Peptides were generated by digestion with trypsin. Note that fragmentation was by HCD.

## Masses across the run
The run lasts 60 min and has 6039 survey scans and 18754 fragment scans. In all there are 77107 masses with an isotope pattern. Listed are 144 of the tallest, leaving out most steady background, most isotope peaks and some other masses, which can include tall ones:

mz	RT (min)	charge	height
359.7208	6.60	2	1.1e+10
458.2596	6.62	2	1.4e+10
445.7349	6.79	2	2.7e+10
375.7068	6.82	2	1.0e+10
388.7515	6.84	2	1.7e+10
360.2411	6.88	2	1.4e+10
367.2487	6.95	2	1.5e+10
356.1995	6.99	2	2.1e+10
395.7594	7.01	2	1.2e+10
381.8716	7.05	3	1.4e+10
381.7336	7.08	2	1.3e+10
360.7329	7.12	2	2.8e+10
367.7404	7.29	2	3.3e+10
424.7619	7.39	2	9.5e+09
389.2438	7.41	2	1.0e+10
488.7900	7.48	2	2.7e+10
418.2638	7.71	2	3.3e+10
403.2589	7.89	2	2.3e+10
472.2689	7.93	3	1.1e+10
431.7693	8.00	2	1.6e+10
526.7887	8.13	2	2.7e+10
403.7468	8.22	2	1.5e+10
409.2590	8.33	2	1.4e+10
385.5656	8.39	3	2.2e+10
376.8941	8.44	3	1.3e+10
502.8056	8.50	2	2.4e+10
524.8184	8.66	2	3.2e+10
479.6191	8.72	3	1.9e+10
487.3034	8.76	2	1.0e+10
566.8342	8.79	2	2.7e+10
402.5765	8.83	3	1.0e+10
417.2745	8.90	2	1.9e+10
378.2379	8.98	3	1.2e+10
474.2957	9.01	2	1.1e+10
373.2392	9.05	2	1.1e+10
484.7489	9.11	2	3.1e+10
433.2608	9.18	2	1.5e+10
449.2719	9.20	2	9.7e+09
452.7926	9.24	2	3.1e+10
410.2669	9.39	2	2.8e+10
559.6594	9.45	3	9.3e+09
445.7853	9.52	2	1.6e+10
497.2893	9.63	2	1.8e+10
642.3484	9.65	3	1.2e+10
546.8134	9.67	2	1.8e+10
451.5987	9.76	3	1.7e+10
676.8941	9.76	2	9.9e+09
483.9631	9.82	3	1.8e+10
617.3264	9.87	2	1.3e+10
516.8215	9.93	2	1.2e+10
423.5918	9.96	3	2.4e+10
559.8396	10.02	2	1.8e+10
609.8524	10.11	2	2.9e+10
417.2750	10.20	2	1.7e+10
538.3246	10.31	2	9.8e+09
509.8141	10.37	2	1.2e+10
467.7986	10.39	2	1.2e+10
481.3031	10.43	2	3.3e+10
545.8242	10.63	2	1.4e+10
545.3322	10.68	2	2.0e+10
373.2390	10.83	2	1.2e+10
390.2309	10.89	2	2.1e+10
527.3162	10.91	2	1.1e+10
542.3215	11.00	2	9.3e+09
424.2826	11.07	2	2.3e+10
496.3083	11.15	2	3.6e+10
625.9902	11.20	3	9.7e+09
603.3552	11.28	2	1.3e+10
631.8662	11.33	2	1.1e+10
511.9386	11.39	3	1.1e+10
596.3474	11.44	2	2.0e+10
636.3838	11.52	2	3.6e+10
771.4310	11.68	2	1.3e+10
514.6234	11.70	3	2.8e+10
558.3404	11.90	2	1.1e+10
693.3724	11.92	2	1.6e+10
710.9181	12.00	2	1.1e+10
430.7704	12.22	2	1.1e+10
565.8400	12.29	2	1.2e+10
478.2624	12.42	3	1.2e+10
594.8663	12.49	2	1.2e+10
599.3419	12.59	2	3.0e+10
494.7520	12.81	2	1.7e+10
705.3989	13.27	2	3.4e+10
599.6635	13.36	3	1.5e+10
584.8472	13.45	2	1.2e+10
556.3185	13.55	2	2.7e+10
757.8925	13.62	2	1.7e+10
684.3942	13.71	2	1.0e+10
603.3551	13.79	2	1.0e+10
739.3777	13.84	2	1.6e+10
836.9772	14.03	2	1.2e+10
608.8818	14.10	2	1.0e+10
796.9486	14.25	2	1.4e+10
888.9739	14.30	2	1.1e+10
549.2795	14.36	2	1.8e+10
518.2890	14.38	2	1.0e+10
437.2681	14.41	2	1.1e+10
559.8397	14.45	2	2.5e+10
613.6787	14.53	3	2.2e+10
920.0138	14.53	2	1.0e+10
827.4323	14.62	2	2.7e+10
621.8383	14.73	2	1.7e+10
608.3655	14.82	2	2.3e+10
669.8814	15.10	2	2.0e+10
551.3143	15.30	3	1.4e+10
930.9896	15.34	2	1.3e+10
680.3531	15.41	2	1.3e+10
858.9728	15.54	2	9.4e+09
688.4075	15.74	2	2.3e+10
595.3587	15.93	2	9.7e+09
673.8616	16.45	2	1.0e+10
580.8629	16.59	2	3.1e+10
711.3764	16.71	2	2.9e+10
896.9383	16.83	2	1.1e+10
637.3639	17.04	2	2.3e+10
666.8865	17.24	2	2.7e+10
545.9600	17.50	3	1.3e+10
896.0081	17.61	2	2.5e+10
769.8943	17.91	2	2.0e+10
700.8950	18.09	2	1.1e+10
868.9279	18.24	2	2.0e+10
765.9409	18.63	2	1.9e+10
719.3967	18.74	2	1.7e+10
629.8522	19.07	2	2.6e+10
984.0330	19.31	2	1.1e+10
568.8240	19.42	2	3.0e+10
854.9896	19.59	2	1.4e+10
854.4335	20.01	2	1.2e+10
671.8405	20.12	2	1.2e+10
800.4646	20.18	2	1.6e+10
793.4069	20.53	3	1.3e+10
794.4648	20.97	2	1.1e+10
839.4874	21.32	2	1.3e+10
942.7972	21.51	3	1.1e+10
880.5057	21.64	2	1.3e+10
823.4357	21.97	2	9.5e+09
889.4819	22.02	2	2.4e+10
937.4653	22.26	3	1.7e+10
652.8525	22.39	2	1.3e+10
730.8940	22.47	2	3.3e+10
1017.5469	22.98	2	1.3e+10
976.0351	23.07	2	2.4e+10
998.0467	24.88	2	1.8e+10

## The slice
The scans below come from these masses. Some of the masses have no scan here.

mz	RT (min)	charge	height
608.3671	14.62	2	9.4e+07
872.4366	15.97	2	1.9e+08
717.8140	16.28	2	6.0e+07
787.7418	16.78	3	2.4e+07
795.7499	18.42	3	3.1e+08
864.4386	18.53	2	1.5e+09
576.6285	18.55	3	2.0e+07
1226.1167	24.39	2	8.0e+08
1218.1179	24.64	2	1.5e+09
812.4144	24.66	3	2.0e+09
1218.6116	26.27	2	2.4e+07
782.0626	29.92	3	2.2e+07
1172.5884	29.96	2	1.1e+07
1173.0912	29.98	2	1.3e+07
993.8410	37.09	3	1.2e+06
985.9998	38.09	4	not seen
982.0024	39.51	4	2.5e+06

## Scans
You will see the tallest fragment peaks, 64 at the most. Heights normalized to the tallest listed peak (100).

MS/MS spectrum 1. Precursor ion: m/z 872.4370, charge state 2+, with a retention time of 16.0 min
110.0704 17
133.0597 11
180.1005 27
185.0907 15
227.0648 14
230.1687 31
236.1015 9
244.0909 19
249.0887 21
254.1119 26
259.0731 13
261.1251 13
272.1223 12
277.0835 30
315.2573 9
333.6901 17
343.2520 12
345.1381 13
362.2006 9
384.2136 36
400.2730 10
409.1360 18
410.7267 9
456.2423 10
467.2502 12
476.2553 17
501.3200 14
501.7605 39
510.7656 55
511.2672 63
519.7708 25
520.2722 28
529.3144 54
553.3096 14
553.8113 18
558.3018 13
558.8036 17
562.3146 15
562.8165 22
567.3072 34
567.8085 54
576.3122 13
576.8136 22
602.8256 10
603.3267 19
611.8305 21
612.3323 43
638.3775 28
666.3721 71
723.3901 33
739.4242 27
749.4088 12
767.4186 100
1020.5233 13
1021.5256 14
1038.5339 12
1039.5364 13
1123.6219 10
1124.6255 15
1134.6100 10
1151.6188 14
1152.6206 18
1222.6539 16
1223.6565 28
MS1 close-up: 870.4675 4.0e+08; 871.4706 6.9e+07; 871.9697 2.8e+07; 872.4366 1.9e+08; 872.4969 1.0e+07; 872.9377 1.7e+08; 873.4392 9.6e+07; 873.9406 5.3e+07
Proposed sequence: (tmt)-IGEHTPSSLAIM(ox)EN
Estimated confidence: 0.99
Peak identities: 110.0704: imm. H, 133.0597: y1+, 185.0907: internal PS, 230.1687: whole tag, 244.0909: y2-H2O+, 249.0887: internal M(ox)E-CO, 254.1119: internal PSS-H2O, 259.0731: internal M(ox)E-H2O, 261.1251: internal IM(ox), 272.1223: internal PSS, 277.0835: internal M(ox)E, 315.2573: a1+, 343.2520: b1+, 345.1381: y3-CH4SO+, 400.2730: b2+, 409.1360: y3+, 456.2423: internal PSSLA, 467.2502: b7-H2O++, 476.2553: b7++, 501.3200: a3+, 510.7656: b8-H2O++, 511.2672: b8-H2O++ isotope, 519.7708: b8++, 520.2722: b8++ isotope, 529.3144: b3+, 567.3072: b9-H2O++, 576.3122: b9++, 602.8256: b10-H2O++, 611.8305: b10++, 638.3775: a4+, 666.3721: b4+, 739.4242: a5+, 749.4088: b5-H2O+, 767.4186: b5+, 1020.5233: b8-H2O+, 1021.5256: b8-H2O+ isotope, 1038.5339: b8+, 1039.5364: b8+ isotope, 1123.6219: a9+, 1151.6188: b9+, 1152.6206: b9+ isotope, 1222.6539: b10+

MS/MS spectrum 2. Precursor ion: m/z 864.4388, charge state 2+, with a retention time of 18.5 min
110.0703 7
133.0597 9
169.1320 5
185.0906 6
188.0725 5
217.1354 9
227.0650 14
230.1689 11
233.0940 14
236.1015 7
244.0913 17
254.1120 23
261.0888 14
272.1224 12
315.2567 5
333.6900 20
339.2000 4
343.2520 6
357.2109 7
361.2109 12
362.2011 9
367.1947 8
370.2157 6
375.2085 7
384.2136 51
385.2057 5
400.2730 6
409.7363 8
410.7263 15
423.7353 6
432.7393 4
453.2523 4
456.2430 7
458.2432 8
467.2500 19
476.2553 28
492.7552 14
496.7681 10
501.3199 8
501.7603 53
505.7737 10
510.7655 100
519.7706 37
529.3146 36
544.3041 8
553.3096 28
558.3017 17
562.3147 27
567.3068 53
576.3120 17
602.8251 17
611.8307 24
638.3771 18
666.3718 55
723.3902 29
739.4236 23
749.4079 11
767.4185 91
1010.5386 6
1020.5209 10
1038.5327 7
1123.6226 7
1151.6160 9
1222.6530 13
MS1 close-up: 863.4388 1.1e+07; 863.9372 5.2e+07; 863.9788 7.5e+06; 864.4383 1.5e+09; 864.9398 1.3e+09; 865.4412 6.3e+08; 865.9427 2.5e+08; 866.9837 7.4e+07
Relative to scan 1, the neutral mass is about 16.00 Da lighter. Recurring here: that scan's b7++, b8+, b8++, b9+, b9++, b10+, b10++ and y1+.
Proposed sequence: (tmt)-IGEHTPSSLAIMEN
Estimated confidence: 0.99
Peak identities: 110.0703: imm. H, 133.0597: y1+, 185.0906: internal PS, 230.1689: whole tag, 233.0940: internal ME-CO, 244.0913: y2-H2O+, 254.1120: internal PSS-H2O, 261.0888: internal ME, 272.1224: internal PSS, 315.2567: a1+, 343.2520: b1+, 385.2057: internal PSSL, 400.2730: b2+, 456.2430: internal PSSLA, 467.2500: b7-H2O++, 476.2553: b7++, 501.3199: a3+, 510.7655: b8-H2O++, 519.7706: b8++, 529.3146: b3+, 567.3068: b9-H2O++, 576.3120: b9++, 602.8251: b10-H2O++, 611.8307: b10++, 638.3771: a4+, 666.3718: b4+, 739.4236: a5+, 749.4079: b5-H2O+, 767.4185: b5+, 1010.5386: a8+, 1020.5209: b8-H2O+, 1038.5327: b8+, 1123.6226: a9+, 1151.6160: b9+, 1222.6530: b10+

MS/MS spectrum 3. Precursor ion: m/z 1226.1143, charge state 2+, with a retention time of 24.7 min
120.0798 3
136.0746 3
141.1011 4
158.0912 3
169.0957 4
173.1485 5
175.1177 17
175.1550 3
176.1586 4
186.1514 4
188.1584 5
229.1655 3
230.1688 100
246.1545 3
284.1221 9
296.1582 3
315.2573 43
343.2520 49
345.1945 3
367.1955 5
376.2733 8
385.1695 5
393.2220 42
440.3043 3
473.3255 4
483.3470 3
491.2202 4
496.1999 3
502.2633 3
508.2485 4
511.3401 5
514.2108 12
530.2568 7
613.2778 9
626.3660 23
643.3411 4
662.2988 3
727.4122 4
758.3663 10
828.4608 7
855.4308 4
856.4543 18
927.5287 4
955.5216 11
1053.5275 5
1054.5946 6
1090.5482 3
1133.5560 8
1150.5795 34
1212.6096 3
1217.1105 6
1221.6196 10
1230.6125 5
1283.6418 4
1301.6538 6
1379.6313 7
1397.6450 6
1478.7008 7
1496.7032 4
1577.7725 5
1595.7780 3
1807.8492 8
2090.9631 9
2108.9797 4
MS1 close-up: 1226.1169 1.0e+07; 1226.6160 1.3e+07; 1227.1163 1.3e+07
Proposed sequence: no reliable match

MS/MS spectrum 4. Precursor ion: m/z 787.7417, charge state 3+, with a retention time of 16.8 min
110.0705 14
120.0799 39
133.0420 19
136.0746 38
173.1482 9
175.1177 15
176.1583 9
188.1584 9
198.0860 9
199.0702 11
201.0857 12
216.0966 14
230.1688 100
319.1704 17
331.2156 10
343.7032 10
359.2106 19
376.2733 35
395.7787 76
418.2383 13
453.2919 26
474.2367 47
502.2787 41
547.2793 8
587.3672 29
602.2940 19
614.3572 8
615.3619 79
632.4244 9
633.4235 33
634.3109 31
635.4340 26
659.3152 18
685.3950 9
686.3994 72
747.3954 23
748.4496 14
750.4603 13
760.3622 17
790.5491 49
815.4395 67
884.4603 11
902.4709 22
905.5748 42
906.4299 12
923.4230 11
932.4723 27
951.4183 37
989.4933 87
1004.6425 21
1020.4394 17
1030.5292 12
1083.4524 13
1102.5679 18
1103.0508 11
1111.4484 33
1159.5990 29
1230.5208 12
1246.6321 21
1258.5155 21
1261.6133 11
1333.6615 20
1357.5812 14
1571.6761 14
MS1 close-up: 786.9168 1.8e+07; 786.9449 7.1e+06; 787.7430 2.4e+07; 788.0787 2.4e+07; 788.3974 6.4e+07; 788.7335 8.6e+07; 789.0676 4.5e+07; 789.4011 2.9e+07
Proposed sequence: (tmt)-EDQGEYC(cam)FVVDGK(tmt)K(tmt)
Estimated confidence: 0.99
Peak identities: 120.0799: imm. F, 133.0420: imm. C(cam), 136.0746: imm. Y, 230.1688: whole tag, 331.2156: a1+, 359.2106: b1+, 376.2733: y1+, 395.7787: y3++, 453.2919: y4++, 474.2367: b2+, 602.2940: b3+, 659.3152: b4+, 790.5491: y3+, 905.5748: y4+, 923.4230: a6+, 951.4183: b6+, 1004.6425: y5+, 1083.4524: a7+, 1111.4484: b7+, 1230.5208: a8+, 1258.5155: b8+, 1357.5812: b9+, 1571.6761: b11+

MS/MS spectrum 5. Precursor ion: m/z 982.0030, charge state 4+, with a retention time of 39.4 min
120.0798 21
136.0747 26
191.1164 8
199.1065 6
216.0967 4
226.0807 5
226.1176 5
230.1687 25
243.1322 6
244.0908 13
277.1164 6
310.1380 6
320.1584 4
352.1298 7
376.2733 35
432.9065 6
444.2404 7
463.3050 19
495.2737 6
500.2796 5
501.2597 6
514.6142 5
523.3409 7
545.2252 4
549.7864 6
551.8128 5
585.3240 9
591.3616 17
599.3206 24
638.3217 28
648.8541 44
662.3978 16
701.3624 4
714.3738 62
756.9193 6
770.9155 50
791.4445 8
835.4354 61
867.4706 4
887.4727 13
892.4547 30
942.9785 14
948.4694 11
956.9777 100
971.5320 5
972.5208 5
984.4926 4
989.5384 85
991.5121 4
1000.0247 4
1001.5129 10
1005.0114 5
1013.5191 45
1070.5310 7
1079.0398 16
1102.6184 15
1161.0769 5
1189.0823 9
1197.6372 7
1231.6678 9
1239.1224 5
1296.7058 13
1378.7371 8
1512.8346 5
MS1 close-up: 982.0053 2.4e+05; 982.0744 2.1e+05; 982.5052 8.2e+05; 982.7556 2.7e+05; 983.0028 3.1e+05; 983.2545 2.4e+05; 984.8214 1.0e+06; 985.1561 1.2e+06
Proposed sequence: (tmt)-SAIRDDNPVVMLENELMYGVAFELPTEAQSK(tmt)
Estimated confidence: 0.99
Peak identities: 120.0798: imm. F, 136.0747: imm. Y, 199.1065: internal PT, 216.0967: internal QS, 226.0807: internal EN-H2O, 230.1687: whole tag, 243.1322: internal LE, 244.0908: internal EN, 277.1164: internal FE, 320.1584: internal YGV, 352.1298: internal MYG, 376.2733: y1+, 444.2404: b6++, 463.3050: y2+, 495.2737: y7++, 501.2597: b7++, 549.7864: b8++, 551.8128: y8++, 591.3616: y3+, 599.3206: b9++, 648.8541: b10++, 662.3978: y4+, 714.3738: b11++, 770.9155: b12++, 791.4445: y5+, 835.4354: b13++, 887.4727: b6+, 892.4547: b14++, 948.4694: b15-NH3++, 956.9777: b15++, 971.5320: y7-H2O+, 972.5208: y7-NH3+, 984.4926: b7-NH3+, 989.5384: y7+, 1001.5129: b7+, 1005.0114: b16-NH3++, 1013.5191: b16++, 1070.5310: b17-NH3++, 1079.0398: b17++, 1102.6184: y8+, 1189.0823: b19++, 1197.6372: b9+, 1231.6678: y9+, 1296.7058: b10+, 1378.7371: y10+

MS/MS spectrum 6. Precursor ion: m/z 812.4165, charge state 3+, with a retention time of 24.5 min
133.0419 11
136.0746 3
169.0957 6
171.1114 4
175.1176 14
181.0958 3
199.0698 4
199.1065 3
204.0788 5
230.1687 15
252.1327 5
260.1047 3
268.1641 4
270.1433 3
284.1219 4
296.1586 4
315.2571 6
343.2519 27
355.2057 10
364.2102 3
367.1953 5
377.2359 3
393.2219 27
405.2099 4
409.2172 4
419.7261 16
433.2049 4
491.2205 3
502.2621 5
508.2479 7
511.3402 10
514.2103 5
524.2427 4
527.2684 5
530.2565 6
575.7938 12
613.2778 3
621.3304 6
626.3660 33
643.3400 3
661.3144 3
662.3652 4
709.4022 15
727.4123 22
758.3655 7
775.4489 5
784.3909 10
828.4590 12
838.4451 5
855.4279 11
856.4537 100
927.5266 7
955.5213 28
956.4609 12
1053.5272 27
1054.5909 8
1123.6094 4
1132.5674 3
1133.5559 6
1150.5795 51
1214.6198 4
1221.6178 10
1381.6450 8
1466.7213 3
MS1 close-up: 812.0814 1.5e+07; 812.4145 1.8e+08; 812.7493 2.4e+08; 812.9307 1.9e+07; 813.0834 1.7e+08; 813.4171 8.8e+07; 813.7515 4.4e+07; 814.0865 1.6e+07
Proposed sequence: (tmt)-LPADTEVVC(cam)APPTAYIDFAR
Estimated confidence: 0.99
Peak identities: 133.0419: imm. C(cam), 136.0746: imm. Y, 169.0957: internal PA, 171.1114: internal PT-CO, 175.1176: y1+, 181.0958: internal PT-H2O, 199.1065: internal PT, 230.1687: whole tag, 252.1327: internal PTA-H2O, 260.1047: internal VC(cam), 270.1433: internal PTA, 284.1219: internal PAD, 296.1586: internal PPT, 315.2571: a1+, 343.2519: b1+, 367.1953: internal APPT, 393.2219: y3+, 433.2049: internal PTAY, 491.2205: y4-NH3+, 508.2479: y4+, 511.3402: b3+, 514.2103: internal PADTE, 527.2684: y9++, 530.2565: internal PPTAY, 575.7938: y10++, 613.2778: internal PADTEV, 621.3304: y5+, 626.3660: b4+, 643.3400: internal PPTAYI, 661.3144: internal PTAYID, 709.4022: b5-H2O+, 727.4123: b5+, 784.3909: y6+, 828.4590: a6+, 838.4451: b6-H2O+, 855.4279: y7+, 856.4537: b6+, 927.5266: a7+, 955.5213: b7+, 1053.5272: y9+, 1054.5909: b8+, 1132.5674: y10-H2O+, 1133.5559: y10-NH3+, 1150.5795: y10+, 1214.6198: b9+, 1221.6178: y11+, 1381.6450: y12+

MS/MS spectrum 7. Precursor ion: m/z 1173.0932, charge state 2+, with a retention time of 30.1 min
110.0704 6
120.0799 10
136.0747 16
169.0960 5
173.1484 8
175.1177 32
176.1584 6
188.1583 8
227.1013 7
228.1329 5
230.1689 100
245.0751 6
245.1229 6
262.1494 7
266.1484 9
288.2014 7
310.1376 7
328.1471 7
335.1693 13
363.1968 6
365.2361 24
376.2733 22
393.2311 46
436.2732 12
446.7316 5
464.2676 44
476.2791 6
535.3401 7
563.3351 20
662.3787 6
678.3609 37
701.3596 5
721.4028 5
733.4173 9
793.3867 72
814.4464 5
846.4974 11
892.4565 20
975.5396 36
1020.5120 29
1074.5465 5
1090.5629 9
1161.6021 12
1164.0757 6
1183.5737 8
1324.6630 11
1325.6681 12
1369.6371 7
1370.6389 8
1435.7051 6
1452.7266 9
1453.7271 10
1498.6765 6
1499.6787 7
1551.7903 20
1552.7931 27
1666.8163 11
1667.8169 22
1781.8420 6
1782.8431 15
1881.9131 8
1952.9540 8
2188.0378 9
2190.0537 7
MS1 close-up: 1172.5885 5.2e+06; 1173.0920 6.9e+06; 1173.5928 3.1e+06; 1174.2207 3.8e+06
Proposed sequence: (tmt)-YAVDDVQYADEIASVLTSR isolated at M+1
Estimated confidence: 0.99
Peak identities: 136.0747: imm. Y, 175.1177: y1+, 228.1329: internal VQ, 230.1689: whole tag, 245.0751: internal DE, 245.1229: y2-NH3+, 262.1494: y2+, 363.1968: y3+, 365.2361: a1+, 393.2311: b1+, 436.2732: a2+, 464.2676: b2+, 476.2791: y4+, 535.3401: a3+, 563.3351: b3+, 662.3787: y6+, 678.3609: b4+, 733.4173: y7+, 793.3867: b5+, 846.4974: y8+, 892.4565: b6+, 975.5396: y9+, 1020.5120: b7+, 1090.5629: y10+, 1161.6021: y11+, 1164.0757: parent-NH3++, 1183.5737: b8+, 1324.6630: y12+, 1325.6681: y12+ isotope, 1369.6371: b10+, 1370.6389: b10+ isotope, 1435.7051: y13-NH3+, 1452.7266: y13+, 1453.7271: y13+ isotope, 1498.6765: b11+, 1499.6787: b11+ isotope, 1551.7903: y14+, 1552.7931: y14+ isotope, 1666.8163: y15+, 1667.8169: y15+ isotope, 1781.8420: y16+, 1782.8431: y16+ isotope

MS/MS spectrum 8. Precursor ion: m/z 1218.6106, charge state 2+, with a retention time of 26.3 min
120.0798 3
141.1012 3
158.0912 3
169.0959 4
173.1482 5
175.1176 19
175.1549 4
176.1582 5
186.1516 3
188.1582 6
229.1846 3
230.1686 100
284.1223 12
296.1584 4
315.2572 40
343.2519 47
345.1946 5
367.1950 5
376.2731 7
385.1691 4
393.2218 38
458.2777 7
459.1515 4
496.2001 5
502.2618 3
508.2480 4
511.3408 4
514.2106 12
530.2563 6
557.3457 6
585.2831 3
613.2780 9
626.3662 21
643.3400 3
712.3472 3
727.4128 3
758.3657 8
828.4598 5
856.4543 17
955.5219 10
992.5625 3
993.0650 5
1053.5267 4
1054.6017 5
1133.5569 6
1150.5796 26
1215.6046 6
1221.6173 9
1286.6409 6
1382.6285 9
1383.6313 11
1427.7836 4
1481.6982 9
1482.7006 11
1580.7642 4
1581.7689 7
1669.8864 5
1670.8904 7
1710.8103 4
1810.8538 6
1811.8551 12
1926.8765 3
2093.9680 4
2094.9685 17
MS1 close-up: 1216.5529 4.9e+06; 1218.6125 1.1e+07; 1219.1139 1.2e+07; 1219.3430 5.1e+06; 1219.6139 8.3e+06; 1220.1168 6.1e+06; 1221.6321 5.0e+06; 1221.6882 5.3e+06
Proposed sequence: none found

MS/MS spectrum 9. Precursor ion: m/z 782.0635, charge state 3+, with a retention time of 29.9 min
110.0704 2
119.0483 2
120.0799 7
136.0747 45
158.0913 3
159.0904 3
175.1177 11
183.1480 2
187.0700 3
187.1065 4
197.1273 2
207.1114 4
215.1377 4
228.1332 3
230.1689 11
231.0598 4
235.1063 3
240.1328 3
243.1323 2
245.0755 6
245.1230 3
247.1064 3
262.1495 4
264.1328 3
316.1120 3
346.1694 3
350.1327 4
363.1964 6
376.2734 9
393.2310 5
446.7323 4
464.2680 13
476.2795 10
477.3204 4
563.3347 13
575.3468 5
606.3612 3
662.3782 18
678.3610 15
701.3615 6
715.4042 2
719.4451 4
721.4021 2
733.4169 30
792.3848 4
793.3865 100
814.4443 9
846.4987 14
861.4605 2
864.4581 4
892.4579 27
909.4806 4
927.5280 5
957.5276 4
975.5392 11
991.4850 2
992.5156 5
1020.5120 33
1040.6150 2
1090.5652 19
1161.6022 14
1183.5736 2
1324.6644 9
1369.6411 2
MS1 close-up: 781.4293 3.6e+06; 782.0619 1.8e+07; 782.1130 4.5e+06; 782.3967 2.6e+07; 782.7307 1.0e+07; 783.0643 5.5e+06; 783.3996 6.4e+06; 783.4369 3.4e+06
Proposed sequence: (tmt)-YAVDDVQYADEIASVLTSR
Estimated confidence: 0.99
Peak identities: 136.0747: imm. Y, 158.0913: y1-NH3+, 175.1177: y1+, 187.0700: internal AD, 187.1065: internal SV, 197.1273: internal LT-H2O, 207.1114: internal YA-CO, 215.1377: internal LT, 228.1332: internal VQ, 230.1689: whole tag, 231.0598: internal DD, 235.1063: internal YA, 243.1323: internal EI, 245.0755: internal DE, 245.1230: y2-NH3+, 262.1495: y2+, 316.1120: internal ADE, 346.1694: y3-NH3+, 350.1327: internal YAD, 363.1964: y3+, 393.2310: b1+, 464.2680: b2+, 476.2795: y4+, 563.3347: b3+, 575.3468: y5+, 662.3782: y6+, 678.3610: b4+, 715.4042: y7-H2O+, 733.4169: y7+, 793.3865: b5+, 846.4987: y8+, 864.4581: a6+, 892.4579: b6+, 957.5276: y9-H2O+, 975.5392: y9+, 992.5156: a7+, 1020.5120: b7+, 1090.5652: y10+, 1161.6022: y11+, 1183.5736: b8+, 1324.6644: y12+, 1369.6411: b10+

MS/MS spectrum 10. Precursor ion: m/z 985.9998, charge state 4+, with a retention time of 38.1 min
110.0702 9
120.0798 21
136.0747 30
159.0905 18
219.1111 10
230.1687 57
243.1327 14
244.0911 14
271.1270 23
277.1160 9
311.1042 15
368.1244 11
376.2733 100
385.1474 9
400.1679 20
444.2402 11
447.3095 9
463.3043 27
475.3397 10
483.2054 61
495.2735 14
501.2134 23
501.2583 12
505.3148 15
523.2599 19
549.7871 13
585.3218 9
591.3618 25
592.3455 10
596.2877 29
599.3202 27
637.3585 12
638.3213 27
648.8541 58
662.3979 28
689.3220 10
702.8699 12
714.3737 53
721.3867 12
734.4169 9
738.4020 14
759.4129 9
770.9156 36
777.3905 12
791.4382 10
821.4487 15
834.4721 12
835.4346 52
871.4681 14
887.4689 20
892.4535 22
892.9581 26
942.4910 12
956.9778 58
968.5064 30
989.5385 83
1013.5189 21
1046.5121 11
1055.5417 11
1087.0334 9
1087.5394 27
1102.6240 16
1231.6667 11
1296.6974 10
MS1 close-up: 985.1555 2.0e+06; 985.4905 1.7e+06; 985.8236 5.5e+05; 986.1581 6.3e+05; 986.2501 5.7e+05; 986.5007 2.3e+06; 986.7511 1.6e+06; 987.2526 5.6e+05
Relative to scan 5, this peptide measures about 15.99 Da heavier. The peaks in common include scan 5's y2+, y3+, y4+, y5+, y7+, y7++, y8+ and y9+. Moved by the same mass, divided by the ion's charge: that scan's b17++ to 1087.0334.
Proposed sequence: (tmt)-SAIRDDNPVVMLENELM(ox)YGVAFELPTEAQSK(tmt)
Estimated confidence: 0.99
Peak identities: 120.0798: imm. F, 136.0747: imm. Y, 219.1111: internal AF, 230.1687: whole tag, 243.1327: internal LE, 244.0911: internal EN, 277.1160: internal FE, 311.1042: internal M(ox)Y, 368.1244: internal M(ox)YG, 376.2733: y1+, 444.2402: b6++, 463.3043: y2+, 495.2735: y7++, 501.2583: b7++, 549.7871: b8++, 591.3618: y3+, 599.3202: b9++, 648.8541: b10++, 662.3979: y4+, 714.3737: b11++, 770.9156: b12++, 791.4382: y5+, 835.4346: b13++, 887.4689: b6+, 892.4535: b14++, 892.9581: b14++ isotope, 956.9778: b15++, 989.5385: y7+, 1013.5189: b16++, 1087.0334: b17++, 1102.6240: y8+, 1231.6667: y9+, 1296.6974: b10+

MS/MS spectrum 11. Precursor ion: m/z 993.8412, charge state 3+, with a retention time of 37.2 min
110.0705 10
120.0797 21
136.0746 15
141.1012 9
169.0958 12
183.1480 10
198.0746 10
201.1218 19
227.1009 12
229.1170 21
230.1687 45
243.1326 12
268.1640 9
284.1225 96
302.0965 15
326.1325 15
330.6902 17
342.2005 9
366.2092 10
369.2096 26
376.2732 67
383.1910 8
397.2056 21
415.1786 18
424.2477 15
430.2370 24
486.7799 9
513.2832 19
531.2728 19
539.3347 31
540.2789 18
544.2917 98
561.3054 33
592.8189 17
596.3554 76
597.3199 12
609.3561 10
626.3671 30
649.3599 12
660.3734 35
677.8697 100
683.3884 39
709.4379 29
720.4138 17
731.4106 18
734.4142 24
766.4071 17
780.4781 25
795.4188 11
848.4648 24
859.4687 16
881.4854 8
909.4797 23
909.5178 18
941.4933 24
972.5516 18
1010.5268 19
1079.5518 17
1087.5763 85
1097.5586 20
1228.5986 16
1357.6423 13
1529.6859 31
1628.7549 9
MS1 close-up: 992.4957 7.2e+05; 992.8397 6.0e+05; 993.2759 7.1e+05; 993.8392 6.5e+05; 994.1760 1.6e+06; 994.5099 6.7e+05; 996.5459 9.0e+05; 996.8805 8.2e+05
Proposed sequence: (tmt)-GPELGPETSMEGDVLDTLEALGYK(tmt)
Estimated confidence: 0.99
Peak identities: 136.0746: imm. Y, 230.1687: whole tag, 268.1640: internal LGP, 284.1225: internal GPE, 302.0965: internal EGD, 376.2732: y1+, 397.2056: internal PELG, 415.1786: internal PETS, 513.2832: b3+, 539.3347: y2+, 596.3554: y3+, 626.3671: b4+, 683.3884: b5+, 709.4379: y4+, 780.4781: y5+, 881.4854: a7+, 909.4797: b7+, 909.5178: y6+, 1010.5268: b8+, 1079.5518: b9-H2O+, 1097.5586: b9+, 1228.5986: b10+, 1357.6423: b11+, 1529.6859: b13+, 1628.7549: b14+

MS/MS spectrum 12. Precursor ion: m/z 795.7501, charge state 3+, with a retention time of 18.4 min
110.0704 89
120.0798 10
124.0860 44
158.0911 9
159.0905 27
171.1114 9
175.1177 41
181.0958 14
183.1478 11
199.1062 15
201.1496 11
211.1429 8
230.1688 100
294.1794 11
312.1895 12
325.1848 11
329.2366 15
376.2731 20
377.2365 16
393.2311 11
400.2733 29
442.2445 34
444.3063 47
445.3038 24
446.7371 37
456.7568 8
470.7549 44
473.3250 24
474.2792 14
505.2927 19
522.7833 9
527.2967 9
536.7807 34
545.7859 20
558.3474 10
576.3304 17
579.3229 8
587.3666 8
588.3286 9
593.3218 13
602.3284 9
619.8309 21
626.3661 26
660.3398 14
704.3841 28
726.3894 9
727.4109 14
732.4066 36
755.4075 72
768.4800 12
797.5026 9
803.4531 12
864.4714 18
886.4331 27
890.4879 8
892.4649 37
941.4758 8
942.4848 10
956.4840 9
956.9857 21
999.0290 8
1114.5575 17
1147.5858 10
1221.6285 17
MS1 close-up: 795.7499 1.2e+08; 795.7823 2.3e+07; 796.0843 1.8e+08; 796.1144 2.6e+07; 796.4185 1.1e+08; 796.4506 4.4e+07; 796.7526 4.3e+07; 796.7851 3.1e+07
Proposed sequence: (tmt)-FQAQVSQEPVRPEGELWR
Estimated confidence: 0.99
Peak identities: 120.0798: imm. F, 158.0911: y1-NH3+, 159.0905: imm. W, 175.1177: y1+, 230.1688: whole tag, 377.2365: b1+, 474.2792: y3+, 505.2927: b2+, 576.3304: b3+, 579.3229: internal PVRPE, 619.8309: y10++, 660.3398: y5+, 704.3841: b4+, 803.4531: b5+, 886.4331: y7+, 890.4879: b6+, 956.4840: b15++, 956.9857: b15++ isotope, 1147.5858: b8+, 1221.6285: y10-NH3+

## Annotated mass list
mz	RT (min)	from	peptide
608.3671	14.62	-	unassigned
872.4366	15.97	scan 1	(tmt)-IGEHTPSSLAIM(ox)EN
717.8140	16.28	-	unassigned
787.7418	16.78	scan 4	(tmt)-EDQGEYC(cam)FVVDGK(tmt)K(tmt)
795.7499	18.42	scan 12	(tmt)-FQAQVSQEPVRPEGELWR
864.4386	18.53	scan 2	(tmt)-IGEHTPSSLAIMEN
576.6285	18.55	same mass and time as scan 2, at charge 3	(tmt)-IGEHTPSSLAIMEN
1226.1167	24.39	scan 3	unassigned
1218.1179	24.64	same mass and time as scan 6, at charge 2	(tmt)-LPADTEVVC(cam)APPTAYIDFAR
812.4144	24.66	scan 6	(tmt)-LPADTEVVC(cam)APPTAYIDFAR
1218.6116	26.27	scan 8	unassigned
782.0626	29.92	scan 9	(tmt)-YAVDDVQYADEIASVLTSR
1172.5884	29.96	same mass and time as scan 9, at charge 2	(tmt)-YAVDDVQYADEIASVLTSR
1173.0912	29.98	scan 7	(tmt)-YAVDDVQYADEIASVLTSR isolated at M+1
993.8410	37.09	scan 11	(tmt)-GPELGPETSMEGDVLDTLEALGYK(tmt)
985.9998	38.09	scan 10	(tmt)-SAIRDDNPVVMLENELM(ox)YGVAFELPTEAQSK(tmt)
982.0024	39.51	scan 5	(tmt)-SAIRDDNPVVMLENELMYGVAFELPTEAQSK(tmt)